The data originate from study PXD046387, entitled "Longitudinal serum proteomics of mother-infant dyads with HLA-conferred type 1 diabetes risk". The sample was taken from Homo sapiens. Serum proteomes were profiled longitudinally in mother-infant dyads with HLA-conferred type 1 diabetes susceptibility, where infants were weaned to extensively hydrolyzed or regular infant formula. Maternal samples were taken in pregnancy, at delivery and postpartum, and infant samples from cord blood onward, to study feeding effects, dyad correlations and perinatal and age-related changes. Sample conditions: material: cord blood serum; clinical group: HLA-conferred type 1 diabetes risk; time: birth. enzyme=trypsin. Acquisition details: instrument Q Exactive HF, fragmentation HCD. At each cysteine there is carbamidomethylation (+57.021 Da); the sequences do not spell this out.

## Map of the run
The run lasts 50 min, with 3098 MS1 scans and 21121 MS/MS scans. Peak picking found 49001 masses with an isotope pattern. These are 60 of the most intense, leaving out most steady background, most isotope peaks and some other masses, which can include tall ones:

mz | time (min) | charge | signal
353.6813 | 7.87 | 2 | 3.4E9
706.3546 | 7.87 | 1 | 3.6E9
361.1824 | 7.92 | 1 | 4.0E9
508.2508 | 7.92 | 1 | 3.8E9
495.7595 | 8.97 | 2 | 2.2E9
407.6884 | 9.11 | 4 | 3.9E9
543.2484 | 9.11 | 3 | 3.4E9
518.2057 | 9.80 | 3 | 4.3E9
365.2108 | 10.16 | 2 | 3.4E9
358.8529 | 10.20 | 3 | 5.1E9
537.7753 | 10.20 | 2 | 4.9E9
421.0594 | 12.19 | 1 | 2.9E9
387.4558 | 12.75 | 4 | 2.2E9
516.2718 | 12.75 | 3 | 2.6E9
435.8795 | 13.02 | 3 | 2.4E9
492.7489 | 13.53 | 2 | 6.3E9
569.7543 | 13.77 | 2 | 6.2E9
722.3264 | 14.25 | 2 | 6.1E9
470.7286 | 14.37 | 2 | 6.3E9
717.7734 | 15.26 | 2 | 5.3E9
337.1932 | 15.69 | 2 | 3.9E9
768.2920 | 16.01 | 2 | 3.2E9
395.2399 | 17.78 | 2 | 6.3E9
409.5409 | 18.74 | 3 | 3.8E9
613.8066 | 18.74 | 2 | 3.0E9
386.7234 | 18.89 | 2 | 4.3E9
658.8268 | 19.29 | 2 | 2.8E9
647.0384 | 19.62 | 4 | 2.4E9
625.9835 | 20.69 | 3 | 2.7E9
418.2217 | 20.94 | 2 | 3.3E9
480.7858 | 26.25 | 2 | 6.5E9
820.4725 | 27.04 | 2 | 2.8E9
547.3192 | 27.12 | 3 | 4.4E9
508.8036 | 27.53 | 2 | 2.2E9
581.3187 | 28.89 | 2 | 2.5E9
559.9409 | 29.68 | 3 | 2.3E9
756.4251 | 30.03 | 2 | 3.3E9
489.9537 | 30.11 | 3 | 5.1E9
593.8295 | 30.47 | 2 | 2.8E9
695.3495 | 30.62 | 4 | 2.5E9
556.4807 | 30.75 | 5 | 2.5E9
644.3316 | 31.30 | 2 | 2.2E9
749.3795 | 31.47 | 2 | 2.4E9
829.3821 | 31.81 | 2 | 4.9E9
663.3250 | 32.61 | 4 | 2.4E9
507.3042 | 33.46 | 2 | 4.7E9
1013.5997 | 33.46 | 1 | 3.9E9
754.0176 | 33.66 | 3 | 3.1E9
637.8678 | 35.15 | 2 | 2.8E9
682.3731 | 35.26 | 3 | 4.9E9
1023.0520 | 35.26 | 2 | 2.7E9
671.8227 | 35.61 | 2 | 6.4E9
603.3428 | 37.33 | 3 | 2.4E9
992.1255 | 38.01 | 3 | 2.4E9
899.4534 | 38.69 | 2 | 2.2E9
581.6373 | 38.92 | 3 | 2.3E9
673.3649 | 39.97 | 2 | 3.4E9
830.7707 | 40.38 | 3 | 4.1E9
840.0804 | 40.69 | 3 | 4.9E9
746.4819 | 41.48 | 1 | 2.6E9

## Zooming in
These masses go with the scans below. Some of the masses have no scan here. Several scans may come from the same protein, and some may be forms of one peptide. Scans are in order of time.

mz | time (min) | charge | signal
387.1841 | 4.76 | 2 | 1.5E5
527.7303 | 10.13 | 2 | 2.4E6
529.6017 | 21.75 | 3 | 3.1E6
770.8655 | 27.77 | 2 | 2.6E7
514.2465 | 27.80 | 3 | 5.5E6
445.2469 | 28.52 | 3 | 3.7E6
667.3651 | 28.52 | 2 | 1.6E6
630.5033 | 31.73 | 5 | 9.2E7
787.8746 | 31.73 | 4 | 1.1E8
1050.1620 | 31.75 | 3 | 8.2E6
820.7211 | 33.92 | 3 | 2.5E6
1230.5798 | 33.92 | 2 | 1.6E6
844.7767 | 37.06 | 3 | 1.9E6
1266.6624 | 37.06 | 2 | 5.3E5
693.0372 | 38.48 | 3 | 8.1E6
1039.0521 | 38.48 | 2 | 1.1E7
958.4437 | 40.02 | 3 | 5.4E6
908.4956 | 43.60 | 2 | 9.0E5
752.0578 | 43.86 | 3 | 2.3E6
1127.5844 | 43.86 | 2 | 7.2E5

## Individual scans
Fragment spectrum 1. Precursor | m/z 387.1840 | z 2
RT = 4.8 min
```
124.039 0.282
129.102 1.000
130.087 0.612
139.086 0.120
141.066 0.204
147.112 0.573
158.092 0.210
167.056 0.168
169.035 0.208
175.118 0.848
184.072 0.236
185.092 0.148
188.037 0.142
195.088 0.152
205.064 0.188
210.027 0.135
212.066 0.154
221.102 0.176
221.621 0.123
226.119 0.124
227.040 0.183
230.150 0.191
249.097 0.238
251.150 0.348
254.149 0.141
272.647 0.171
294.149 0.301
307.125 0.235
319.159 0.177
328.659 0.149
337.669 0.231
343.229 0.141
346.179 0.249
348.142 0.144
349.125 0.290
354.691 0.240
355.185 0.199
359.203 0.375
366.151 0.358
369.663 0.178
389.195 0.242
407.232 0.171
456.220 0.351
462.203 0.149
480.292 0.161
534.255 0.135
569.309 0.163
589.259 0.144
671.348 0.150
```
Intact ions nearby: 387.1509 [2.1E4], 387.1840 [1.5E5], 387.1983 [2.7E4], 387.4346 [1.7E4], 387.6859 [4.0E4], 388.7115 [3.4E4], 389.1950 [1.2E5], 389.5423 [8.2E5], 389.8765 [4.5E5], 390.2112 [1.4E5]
Candidate: GM[Oxidation]LHGDK
Certainty: very strong
Source protein: Beta-2-glycoprotein 1 (APOH, P02749)
Peak identities:
m/z 129.102: y1-H2O
m/z 130.087: y1-NH3
m/z 141.066: b2-CH4SO
m/z 147.112: y1
m/z 205.064: b2
m/z 254.149: b3-CH4SO
m/z 319.159: y3
m/z 355.185: p-CH4SO 2+
m/z 456.220: y4
m/z 569.309: y5

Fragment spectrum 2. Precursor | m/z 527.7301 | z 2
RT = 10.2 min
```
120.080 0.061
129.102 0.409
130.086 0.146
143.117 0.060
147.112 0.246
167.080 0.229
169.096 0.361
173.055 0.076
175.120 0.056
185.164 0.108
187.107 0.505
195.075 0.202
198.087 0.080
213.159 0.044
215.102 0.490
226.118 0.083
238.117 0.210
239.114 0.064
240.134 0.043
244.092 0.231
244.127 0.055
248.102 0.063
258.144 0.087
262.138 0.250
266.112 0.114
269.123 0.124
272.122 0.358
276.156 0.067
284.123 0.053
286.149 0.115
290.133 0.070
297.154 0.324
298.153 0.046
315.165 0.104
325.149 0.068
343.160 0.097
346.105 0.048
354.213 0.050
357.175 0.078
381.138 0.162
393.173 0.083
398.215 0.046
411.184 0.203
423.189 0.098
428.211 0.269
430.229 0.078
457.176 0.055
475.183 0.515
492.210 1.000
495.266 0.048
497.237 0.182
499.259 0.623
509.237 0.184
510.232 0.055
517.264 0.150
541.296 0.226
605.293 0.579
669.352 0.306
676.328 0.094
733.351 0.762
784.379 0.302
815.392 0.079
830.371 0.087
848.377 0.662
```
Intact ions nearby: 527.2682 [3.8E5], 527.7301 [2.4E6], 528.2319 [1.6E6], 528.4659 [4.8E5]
Candidate: VDGALCM[Dioxidation]EK
Certainty: strong
Source protein: Hemopexin (HPX, P02790)
Peak identities:
m/z 129.102: y1-H2O
m/z 130.086: y1-NH3
m/z 147.112: y1
m/z 187.107: a2
m/z 215.102: b2
m/z 244.127: a3
m/z 258.144: y2-H2O
m/z 272.122: b3
m/z 276.156: y2
m/z 315.165: a4
m/z 325.149: b4-H2O
m/z 343.160: b4

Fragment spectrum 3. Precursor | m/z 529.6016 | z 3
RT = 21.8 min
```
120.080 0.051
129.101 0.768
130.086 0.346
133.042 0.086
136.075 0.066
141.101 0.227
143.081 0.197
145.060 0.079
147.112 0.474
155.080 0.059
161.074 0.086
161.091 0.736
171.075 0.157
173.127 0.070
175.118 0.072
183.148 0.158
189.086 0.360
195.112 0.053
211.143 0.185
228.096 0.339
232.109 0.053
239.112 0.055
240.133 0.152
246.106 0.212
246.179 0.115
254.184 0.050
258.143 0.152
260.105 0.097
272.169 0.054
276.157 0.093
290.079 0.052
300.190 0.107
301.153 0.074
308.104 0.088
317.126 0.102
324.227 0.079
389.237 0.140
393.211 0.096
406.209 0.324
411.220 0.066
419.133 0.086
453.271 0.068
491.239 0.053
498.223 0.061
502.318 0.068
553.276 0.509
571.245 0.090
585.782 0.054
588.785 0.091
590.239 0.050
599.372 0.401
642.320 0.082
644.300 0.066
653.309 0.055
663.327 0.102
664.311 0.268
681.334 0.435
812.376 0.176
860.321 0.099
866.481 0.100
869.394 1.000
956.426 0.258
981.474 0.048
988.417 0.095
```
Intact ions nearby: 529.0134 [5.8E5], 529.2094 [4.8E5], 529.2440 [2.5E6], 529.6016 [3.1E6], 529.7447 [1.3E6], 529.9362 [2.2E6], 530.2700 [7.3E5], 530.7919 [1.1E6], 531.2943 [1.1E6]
Candidate: KPLERVFQFLEK, carrying an iron(III) ion in place of three protons (+52.911 Da) at an undetermined site
Certainty: weak
Source protein: Complement C5 (C5, P01031), if the peptide is right
Peak identities:
m/z 120.080: immonium F
m/z 129.101: y1-H2O
m/z 130.086: y1-NH3
m/z 147.112: y1
m/z 258.143: y2-H2O
m/z 276.157: y2
m/z 389.237: y3
m/z 681.334: y10 2+

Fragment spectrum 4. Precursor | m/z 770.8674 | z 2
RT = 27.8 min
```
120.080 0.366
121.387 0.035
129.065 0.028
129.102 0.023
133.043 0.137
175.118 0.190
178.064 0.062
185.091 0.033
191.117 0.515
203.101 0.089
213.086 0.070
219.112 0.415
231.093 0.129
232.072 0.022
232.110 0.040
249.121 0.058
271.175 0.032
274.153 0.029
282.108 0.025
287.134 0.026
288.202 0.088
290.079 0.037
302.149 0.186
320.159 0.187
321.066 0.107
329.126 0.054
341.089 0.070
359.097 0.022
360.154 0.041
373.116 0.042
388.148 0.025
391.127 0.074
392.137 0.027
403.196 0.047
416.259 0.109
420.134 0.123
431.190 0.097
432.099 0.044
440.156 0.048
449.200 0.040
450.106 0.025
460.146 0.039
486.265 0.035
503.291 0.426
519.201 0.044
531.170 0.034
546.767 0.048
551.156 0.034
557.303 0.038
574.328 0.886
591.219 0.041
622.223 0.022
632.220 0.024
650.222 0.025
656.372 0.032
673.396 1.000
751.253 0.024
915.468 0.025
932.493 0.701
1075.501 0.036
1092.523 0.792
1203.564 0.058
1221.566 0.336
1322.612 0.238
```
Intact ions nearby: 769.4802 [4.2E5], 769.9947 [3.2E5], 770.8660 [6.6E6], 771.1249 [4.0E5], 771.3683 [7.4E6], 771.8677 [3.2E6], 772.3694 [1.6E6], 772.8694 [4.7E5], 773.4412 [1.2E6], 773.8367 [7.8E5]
Candidate: AFTECCVVASQLR
Certainty: very strong
Source protein: Complement C5 (C5, P01031)
Peak identities:
m/z 120.080: immonium F
m/z 133.043: immonium C(cam)
m/z 175.118: y1
m/z 191.117: a2
m/z 219.112: b2
m/z 249.121: internal FT
m/z 271.175: y2-NH3
m/z 287.134: internal ASQ
m/z 288.202: y2
m/z 290.079: internal EC
m/z 302.149: b3-H2O
m/z 320.159: b3
m/z 321.066: internal CC
m/z 373.116: internal TEC-H2O
m/z 391.127: internal TEC
m/z 416.259: y3
m/z 420.134: internal CCV
m/z 431.190: b4-H2O
m/z 432.099: internal ECC-H2O
m/z 449.200: b4
m/z 450.106: internal ECC
m/z 486.265: y4-NH3
m/z 503.291: y4
m/z 519.201: internal CCVV
m/z 546.767: y9 2+
m/z 551.156: internal TECC
m/z 557.303: y5-NH3
m/z 574.328: y5
m/z 591.219: b5-H2O
m/z 656.372: y6-NH3
m/z 673.396: y6
m/z 751.253: b6-H2O
m/z 915.468: y8-NH3
m/z 932.493: y8
m/z 1075.501: y9-NH3
m/z 1092.523: y9
m/z 1203.564: y10-H2O
m/z 1221.566: y10
m/z 1322.612: y11

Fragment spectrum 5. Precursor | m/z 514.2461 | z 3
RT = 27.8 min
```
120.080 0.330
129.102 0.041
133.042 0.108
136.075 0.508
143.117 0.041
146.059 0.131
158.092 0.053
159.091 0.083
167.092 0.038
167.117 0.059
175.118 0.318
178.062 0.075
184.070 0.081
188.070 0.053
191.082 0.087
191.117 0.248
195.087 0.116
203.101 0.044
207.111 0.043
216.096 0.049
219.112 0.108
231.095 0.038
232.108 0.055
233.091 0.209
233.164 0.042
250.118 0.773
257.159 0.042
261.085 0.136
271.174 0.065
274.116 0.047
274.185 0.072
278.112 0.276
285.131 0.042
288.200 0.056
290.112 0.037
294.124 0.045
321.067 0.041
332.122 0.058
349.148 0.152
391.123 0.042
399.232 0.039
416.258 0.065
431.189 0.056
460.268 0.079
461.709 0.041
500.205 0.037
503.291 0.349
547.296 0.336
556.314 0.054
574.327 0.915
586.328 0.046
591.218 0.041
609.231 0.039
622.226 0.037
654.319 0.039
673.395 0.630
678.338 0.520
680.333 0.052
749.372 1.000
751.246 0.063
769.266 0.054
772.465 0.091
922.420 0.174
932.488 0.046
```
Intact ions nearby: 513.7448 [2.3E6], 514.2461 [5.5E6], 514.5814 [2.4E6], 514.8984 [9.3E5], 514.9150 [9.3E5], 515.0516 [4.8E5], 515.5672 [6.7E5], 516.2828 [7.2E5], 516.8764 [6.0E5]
The same neutral mass as scan 4, at another charge and at about the same time. Shared peaks include that scan's b2, y1, y2, y3, y4, y5, y6 and y8.
Candidate: AFTECCVVASQLR
Certainty: very strong
Source protein: Complement C5 (C5, P01031)
Peak identities:
m/z 120.080: immonium F
m/z 133.042: immonium C(cam)
m/z 158.092: y1-NH3
m/z 175.118: y1
m/z 191.117: a2
m/z 219.112: b2
m/z 271.174: y2-NH3
m/z 288.200: y2
m/z 391.123: internal TEC
m/z 399.232: y3-NH3
m/z 416.258: y3
m/z 431.189: b4-H2O
m/z 503.291: y4
m/z 556.314: y5-H2O
m/z 574.327: y5
m/z 591.218: b5-H2O
m/z 609.231: b5
m/z 673.395: y6
m/z 751.246: b6-H2O
m/z 769.266: b6
m/z 772.465: y7
m/z 932.488: y8

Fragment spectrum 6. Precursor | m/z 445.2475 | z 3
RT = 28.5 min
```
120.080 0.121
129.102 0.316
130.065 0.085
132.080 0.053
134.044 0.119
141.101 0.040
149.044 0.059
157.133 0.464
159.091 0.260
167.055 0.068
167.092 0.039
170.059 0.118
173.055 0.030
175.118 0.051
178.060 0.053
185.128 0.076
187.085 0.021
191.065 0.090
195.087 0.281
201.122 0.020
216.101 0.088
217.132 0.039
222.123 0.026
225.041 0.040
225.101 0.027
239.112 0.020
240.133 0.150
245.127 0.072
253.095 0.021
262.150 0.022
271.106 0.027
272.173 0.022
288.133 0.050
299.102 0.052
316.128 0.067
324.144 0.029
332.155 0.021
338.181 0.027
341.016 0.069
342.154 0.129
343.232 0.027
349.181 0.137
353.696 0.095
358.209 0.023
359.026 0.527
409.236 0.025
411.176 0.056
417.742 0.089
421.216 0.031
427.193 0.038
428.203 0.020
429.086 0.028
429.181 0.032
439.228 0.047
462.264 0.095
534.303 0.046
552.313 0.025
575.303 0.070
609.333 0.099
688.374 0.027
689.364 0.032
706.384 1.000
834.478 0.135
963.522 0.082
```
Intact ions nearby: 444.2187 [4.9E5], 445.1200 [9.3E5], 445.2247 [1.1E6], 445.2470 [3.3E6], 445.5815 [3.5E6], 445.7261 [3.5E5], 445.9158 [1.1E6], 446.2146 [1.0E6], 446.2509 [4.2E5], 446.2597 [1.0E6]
Candidate: ALWEKPFISSR
Certainty: very strong
Source protein: Kallistatin (SERPINA4, P29622)
Peak identities:
m/z 120.080: immonium F
m/z 157.133: a2
m/z 159.091: immonium W
m/z 175.118: y1
m/z 185.128: b2
m/z 201.122: internal IS
m/z 245.127: y2-NH3
m/z 262.150: y2
m/z 288.133: internal WE-CO
m/z 316.128: internal WE
m/z 332.155: y3-NH3
m/z 349.181: y3
m/z 353.696: y6 2+
m/z 358.209: internal PFI
m/z 417.742: y7 2+
m/z 462.264: y4
m/z 575.303: y9 2+
m/z 609.333: y5
m/z 688.374: y6-H2O
m/z 689.364: y6-NH3
m/z 706.384: y6
m/z 834.478: y7
m/z 963.522: y8

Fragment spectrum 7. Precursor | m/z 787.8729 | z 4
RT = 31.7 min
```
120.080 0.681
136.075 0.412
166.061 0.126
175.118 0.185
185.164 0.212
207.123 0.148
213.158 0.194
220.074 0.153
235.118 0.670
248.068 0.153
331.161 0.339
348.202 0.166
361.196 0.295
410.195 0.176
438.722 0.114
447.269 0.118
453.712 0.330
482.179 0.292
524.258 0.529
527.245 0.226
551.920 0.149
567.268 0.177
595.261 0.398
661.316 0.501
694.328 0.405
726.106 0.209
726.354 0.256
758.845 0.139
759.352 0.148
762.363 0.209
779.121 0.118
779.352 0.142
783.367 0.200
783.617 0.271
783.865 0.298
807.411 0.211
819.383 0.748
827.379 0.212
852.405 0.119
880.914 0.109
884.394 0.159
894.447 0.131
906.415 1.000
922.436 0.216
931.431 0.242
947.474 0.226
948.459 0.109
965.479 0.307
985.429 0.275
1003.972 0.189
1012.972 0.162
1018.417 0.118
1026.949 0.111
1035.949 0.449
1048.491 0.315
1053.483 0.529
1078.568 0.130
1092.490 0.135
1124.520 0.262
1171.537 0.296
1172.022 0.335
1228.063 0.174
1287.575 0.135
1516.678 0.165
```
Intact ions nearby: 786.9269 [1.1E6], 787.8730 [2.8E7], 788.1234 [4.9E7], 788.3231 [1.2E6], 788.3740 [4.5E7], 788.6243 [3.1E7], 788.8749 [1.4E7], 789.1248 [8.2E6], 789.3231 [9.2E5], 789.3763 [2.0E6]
Candidate: CSPHLVLSALTSDNHGATYAFSGTHYWR
Certainty: very strong
Source protein: Hemopexin (HPX, P02790)
Peak identities:
m/z 120.080: immonium F
m/z 136.075: immonium Y
m/z 175.118: y1
m/z 185.164: internal LV-CO
m/z 207.123: internal PH-CO
m/z 213.158: internal LV
m/z 220.074: a2
m/z 235.118: internal PH
m/z 248.068: b2
m/z 331.161: y4 2+
m/z 348.202: internal PHL
m/z 361.196: y2
m/z 410.195: y6 2+
m/z 438.722: b8-H2O 2+
m/z 447.269: internal PHLV
m/z 453.712: y7 2+
m/z 482.179: b4
m/z 524.258: y3
m/z 527.245: y8 2+
m/z 551.920: y14 3+
m/z 567.268: a5
m/z 595.261: b5
m/z 661.316: y4
m/z 694.328: b6
m/z 726.106: y26 4+
m/z 726.354: y26 4+ isotope
m/z 758.845: y13 2+
m/z 759.352: y13 2+ isotope
m/z 762.363: y5
m/z 783.367: p-H2O 4+
m/z 783.617: p-NH3 4+
m/z 783.865: p-NH3 4+ isotope
m/z 807.411: b7
m/z 819.383: y6
m/z 827.379: y14 2+
m/z 880.914: b17 2+
m/z 884.394: y15 2+
m/z 894.447: b8
m/z 906.415: y7
m/z 922.436: b18-H2O 2+
m/z 931.431: b18 2+
m/z 947.474: b9-H2O
m/z 965.479: b9
m/z 985.429: y17 2+
m/z 1003.972: b19-H2O 2+
m/z 1012.972: b19 2+
m/z 1026.949: y18-H2O 2+
m/z 1035.949: y18 2+
m/z 1048.491: b20 2+
m/z 1053.483: y8
m/z 1078.568: b10
m/z 1092.490: y19 2+
m/z 1124.520: y9
m/z 1228.063: y22 2+
m/z 1287.575: y10
m/z 1516.678: y13

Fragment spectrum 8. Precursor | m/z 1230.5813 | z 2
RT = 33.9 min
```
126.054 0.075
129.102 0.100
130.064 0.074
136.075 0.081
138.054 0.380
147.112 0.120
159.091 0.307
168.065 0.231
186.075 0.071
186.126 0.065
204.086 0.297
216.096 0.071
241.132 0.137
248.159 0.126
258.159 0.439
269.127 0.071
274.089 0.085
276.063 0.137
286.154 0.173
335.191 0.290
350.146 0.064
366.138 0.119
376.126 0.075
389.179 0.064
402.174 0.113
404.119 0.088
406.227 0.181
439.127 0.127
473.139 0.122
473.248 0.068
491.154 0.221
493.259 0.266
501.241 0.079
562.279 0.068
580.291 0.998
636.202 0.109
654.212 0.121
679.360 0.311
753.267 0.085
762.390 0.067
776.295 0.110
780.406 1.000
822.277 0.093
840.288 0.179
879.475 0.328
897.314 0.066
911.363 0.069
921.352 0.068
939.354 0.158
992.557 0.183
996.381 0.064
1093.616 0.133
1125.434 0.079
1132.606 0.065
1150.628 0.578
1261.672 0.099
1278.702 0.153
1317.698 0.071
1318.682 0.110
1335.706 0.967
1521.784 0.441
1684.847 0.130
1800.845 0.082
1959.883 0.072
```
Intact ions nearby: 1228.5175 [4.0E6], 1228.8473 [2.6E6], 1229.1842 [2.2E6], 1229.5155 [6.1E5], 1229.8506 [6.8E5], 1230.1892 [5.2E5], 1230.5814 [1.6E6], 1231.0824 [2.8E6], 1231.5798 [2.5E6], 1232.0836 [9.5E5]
Candidate: DTAM[Oxidation]FFAHWGQGTLVTVSSASTK at M+2
Certainty: strong
Source protein: Immunoglobulin gamma-1 heavy chain (P0DOX5)
Peak identities:
m/z 129.102: y1-H2O
m/z 147.112: y1
m/z 159.091: immonium W
m/z 248.159: y2
m/z 335.191: y3
m/z 406.227: y4
m/z 493.259: y5
m/z 562.279: y6-H2O
m/z 580.291: y6
m/z 679.360: y7
m/z 762.390: y8-H2O
m/z 780.406: y8
m/z 879.475: y9
m/z 992.557: y10
m/z 1132.606: y12-H2O
m/z 1150.628: y12
m/z 1317.698: y14-H2O
m/z 1318.682: y14-NH3
m/z 1335.706: y14
m/z 1521.784: y15

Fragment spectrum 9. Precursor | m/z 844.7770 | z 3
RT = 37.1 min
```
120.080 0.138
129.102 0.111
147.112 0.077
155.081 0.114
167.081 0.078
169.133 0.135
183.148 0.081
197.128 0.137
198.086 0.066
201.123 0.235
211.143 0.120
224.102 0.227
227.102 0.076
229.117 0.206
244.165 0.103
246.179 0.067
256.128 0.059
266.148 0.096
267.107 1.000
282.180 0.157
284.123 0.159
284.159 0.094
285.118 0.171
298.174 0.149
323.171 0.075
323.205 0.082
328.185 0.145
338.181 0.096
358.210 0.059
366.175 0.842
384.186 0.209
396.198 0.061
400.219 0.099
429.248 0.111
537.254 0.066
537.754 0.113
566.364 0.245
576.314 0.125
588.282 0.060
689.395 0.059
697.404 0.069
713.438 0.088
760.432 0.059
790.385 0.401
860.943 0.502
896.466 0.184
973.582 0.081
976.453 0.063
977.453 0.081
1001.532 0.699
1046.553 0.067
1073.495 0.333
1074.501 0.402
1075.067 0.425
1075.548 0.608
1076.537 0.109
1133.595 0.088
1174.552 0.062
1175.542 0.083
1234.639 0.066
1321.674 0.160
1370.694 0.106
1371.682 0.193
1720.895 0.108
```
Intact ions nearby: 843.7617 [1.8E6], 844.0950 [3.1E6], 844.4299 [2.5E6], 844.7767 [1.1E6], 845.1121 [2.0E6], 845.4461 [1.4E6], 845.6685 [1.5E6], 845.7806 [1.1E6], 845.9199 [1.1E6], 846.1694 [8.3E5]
Candidate: [Carbamyl]-GPSVFPLAPSSKSTSGGTAALGCLVK
Certainty: strong
Source protein: Immunoglobulin gamma-1 heavy chain (P0DOX5) (or a close relative)
Peak identities:
m/z 120.080: immonium F
m/z 129.102: y1-H2O
m/z 147.112: y1
m/z 183.148: internal PL-CO
m/z 198.086: b2
m/z 211.143: internal PL
m/z 246.179: y2
m/z 256.128: internal APS
m/z 266.148: internal PSV-H2O
m/z 267.107: b3-H2O
m/z 282.180: internal PLA
m/z 284.159: internal PSV
m/z 285.118: b3
m/z 358.210: internal FPL
m/z 366.175: b4-H2O
m/z 384.186: b4
m/z 400.219: internal PSSK
m/z 429.248: internal FPLA
m/z 576.314: y5
m/z 689.395: y6
m/z 760.432: y7
m/z 860.943: y18 2+
m/z 896.466: y19 2+
m/z 1001.532: y21 2+
m/z 1046.553: y11
m/z 1075.067: y22 2+
m/z 1133.595: y12
m/z 1234.639: y13
m/z 1321.674: y14
m/z 1720.895: y18

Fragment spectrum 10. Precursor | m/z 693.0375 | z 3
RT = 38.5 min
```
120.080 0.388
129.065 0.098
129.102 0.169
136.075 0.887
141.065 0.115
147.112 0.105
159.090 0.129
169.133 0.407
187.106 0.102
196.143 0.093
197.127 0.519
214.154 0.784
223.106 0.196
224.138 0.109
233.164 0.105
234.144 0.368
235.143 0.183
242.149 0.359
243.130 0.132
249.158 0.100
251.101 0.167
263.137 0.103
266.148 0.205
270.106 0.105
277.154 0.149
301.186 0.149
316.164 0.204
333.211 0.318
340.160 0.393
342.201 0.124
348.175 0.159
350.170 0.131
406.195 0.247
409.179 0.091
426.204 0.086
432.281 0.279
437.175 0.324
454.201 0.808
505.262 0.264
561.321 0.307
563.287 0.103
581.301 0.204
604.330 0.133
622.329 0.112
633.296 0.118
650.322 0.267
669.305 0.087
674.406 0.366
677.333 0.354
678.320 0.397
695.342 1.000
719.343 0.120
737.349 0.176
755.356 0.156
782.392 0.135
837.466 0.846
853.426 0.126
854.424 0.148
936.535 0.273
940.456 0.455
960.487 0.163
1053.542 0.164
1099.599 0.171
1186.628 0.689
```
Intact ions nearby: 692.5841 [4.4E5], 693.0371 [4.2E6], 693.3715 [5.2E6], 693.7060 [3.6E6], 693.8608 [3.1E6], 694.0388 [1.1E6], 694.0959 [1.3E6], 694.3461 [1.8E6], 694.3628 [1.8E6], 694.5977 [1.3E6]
Candidate: QLPGGQNPVSYVYLEVVSK
Certainty: very strong
Source protein: Complement C5 (C5, P01031)
Peak identities:
m/z 129.102: y1-H2O
m/z 136.075: immonium Y
m/z 147.112: y1
m/z 169.133: internal PV-CO
m/z 187.106: internal VS
m/z 197.127: internal PV
m/z 214.154: a2
m/z 223.106: internal SY-CO
m/z 224.138: b2-H2O
m/z 234.144: y2
m/z 235.143: internal YV-CO
m/z 242.149: b2
m/z 243.130: internal LE
m/z 249.158: internal YL-CO
m/z 251.101: internal SY
m/z 263.137: internal YV
m/z 277.154: internal YL
m/z 333.211: y3
m/z 340.160: internal QNP
m/z 342.201: internal LEV
m/z 350.170: internal VSY
m/z 406.195: internal YLE
m/z 432.281: y4
m/z 454.201: internal PGGQN
m/z 505.262: internal VYLE
m/z 561.321: y5
m/z 563.287: b6-H2O
m/z 581.301: b6
m/z 674.406: y6
m/z 677.333: b7-H2O
m/z 678.320: b7-NH3
m/z 695.342: b7
m/z 837.466: y7
m/z 936.535: y8
m/z 960.487: b10-H2O
m/z 1099.599: y9
m/z 1186.628: y10

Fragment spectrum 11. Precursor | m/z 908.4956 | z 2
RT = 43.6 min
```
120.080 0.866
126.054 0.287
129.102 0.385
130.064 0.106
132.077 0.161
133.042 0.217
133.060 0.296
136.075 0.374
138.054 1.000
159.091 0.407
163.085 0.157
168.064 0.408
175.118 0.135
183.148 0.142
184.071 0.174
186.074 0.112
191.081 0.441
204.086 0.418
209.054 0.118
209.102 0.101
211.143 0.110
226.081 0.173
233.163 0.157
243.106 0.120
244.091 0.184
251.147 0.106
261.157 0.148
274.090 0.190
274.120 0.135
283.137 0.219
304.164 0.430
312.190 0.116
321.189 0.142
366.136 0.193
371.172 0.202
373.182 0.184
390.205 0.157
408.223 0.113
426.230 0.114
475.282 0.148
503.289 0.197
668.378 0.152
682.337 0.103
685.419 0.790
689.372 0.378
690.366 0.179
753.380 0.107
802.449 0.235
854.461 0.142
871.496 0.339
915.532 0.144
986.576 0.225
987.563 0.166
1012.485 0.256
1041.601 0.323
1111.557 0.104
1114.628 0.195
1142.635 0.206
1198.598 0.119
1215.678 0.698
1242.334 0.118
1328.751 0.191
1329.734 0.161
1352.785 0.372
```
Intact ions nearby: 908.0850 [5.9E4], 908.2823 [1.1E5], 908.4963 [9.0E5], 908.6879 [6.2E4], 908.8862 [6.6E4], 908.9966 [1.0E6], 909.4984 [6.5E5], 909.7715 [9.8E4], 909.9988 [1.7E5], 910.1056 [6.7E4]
Candidate: [Carbamyl]-FICPLTGLWPINTLK
Certainty: strong
Source protein: Beta-2-glycoprotein 1 (APOH, P02749)
Peak identities:
m/z 120.080: immonium F
m/z 129.102: y1-H2O
m/z 133.042: immonium C(cam)
m/z 159.091: immonium W
m/z 163.085: a1
m/z 191.081: b1
m/z 304.164: b2
m/z 312.190: internal PLT
m/z 371.172: internal ICP
m/z 426.230: internal PINT
m/z 475.282: y4
m/z 668.378: y12-NH3 2+
m/z 685.419: y6
m/z 854.461: y7-NH3
m/z 871.496: y7
m/z 1041.601: y9
m/z 1142.635: y10
m/z 1352.785: y12

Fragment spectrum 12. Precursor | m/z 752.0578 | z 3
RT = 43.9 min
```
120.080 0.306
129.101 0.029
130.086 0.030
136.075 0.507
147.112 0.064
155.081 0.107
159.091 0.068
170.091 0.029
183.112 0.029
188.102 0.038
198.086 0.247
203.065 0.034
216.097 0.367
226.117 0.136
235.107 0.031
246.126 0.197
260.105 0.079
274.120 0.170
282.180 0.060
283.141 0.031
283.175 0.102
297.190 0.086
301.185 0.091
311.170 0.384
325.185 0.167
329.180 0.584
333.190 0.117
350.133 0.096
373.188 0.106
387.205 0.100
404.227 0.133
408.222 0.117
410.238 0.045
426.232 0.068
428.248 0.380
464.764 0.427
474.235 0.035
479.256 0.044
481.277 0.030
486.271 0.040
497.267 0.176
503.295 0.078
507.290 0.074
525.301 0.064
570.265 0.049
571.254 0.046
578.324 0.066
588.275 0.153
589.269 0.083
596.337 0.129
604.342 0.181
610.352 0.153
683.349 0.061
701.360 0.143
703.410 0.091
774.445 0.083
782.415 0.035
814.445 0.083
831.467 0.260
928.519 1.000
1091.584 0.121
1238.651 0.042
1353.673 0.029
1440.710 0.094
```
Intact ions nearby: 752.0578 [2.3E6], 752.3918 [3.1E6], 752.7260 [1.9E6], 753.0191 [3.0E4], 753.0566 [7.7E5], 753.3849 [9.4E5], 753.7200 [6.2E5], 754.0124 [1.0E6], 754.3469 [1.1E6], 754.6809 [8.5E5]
Candidate: [Carbamyl]-ATLVCLISDFYPGAVTVAWK
Certainty: strong
Source protein: Immunoglobulin lambda-1 light chain (P0DOX8) (or a close relative)
Peak identities:
m/z 120.080: immonium F
m/z 129.101: y1-H2O
m/z 130.086: y1-NH3
m/z 136.075: immonium Y
m/z 147.112: y1
m/z 155.081: internal PG
m/z 159.091: immonium W
m/z 188.102: a2
m/z 198.086: b2-H2O
m/z 203.065: internal SD
m/z 216.097: b2
m/z 226.117: internal PGA
m/z 246.126: internal CL-CO
m/z 260.105: internal VC
m/z 274.120: internal CL
m/z 301.185: a3
m/z 311.170: b3-H2O
m/z 325.185: internal PGAV
m/z 329.180: b3
m/z 333.190: y2
m/z 350.133: internal SDF
m/z 373.188: internal LVC
m/z 387.205: y3-NH3
m/z 404.227: y3
m/z 410.238: b4-H2O
m/z 426.232: internal PGAVT
m/z 428.248: b4
m/z 464.764: y9 2+
m/z 474.235: internal TLVC
m/z 486.271: y4-NH3
m/z 503.295: y4
m/z 525.301: internal PGAVTV
m/z 570.265: b5-H2O
m/z 588.275: b5
m/z 604.342: y5
m/z 683.349: b6-H2O
m/z 701.360: b6
m/z 703.410: y6
m/z 774.445: y7
m/z 814.445: b7
m/z 831.467: y8
m/z 928.519: y9
m/z 1091.584: y10
m/z 1238.651: y11
m/z 1353.673: y12
m/z 1440.710: y13

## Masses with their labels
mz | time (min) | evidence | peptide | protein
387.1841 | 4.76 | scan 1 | GM[Oxidation]LHGDK | APOH
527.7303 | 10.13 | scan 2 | VDGALCM[Dioxidation]EK | HPX
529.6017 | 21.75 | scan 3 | KPLERVFQFLEK + an iron(III) ion in place of three protons (+52.911 Da) (site open) (only a guess) | C5, if the peptide is right
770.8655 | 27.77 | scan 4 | AFTECCVVASQLR | C5
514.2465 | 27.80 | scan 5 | AFTECCVVASQLR | C5
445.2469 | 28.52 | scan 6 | ALWEKPFISSR | SERPINA4
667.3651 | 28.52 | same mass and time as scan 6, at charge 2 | ALWEKPFISSR | SERPINA4
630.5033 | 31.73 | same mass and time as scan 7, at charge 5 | CSPHLVLSALTSDNHGATYAFSGTHYWR | HPX
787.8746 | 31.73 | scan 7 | CSPHLVLSALTSDNHGATYAFSGTHYWR | HPX
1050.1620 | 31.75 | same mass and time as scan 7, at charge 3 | CSPHLVLSALTSDNHGATYAFSGTHYWR | HPX
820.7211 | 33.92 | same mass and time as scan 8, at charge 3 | DTAM[Oxidation]FFAHWGQGTLVTVSSASTK at M+2 | Immunoglobulin gamma-1 heavy chain (P0DOX5)
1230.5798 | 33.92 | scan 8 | DTAM[Oxidation]FFAHWGQGTLVTVSSASTK at M+2 | Immunoglobulin gamma-1 heavy chain (P0DOX5)
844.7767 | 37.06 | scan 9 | [Carbamyl]-GPSVFPLAPSSKSTSGGTAALGCLVK | Immunoglobulin gamma-1 heavy chain (P0DOX5) (or a close relative)
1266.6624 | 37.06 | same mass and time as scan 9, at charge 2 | [Carbamyl]-GPSVFPLAPSSKSTSGGTAALGCLVK | Immunoglobulin gamma-1 heavy chain (P0DOX5) (or a close relative)
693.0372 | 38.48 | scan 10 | QLPGGQNPVSYVYLEVVSK | C5
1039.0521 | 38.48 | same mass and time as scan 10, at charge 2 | QLPGGQNPVSYVYLEVVSK | C5
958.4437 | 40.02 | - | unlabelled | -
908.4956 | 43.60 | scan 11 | [Carbamyl]-FICPLTGLWPINTLK | APOH
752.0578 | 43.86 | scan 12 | [Carbamyl]-ATLVCLISDFYPGAVTVAWK | Immunoglobulin lambda-1 light chain (P0DOX8) (or a close relative)
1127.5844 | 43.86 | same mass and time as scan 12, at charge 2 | [Carbamyl]-ATLVCLISDFYPGAVTVAWK | Immunoglobulin lambda-1 light chain (P0DOX8) (or a close relative)

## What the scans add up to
- Scans 1 and 11: 2 peptides of Beta-2-glycoprotein 1 (APOH, P02749). These scans cover residues 64-78 and 289-295 of its 345 residues.
- Scans 2 and 7: 2 peptides of Hemopexin (HPX, P02790). These scans cover residues 257-284 and 403-411 of its 462 residues.
- Scans 4, 5 and 10: 2 peptides of Complement C5 (C5, P01031). These scans cover residues 91-109 and 727-739 of its 1676 residues. Scan 3 may belong here too.
- Scans 8 and 9: 2 peptides of Immunoglobulin gamma-1 heavy chain (P0DOX5). These scans cover residues 101-149 of its 449 residues. 1 of the peptides could also come from a close relative.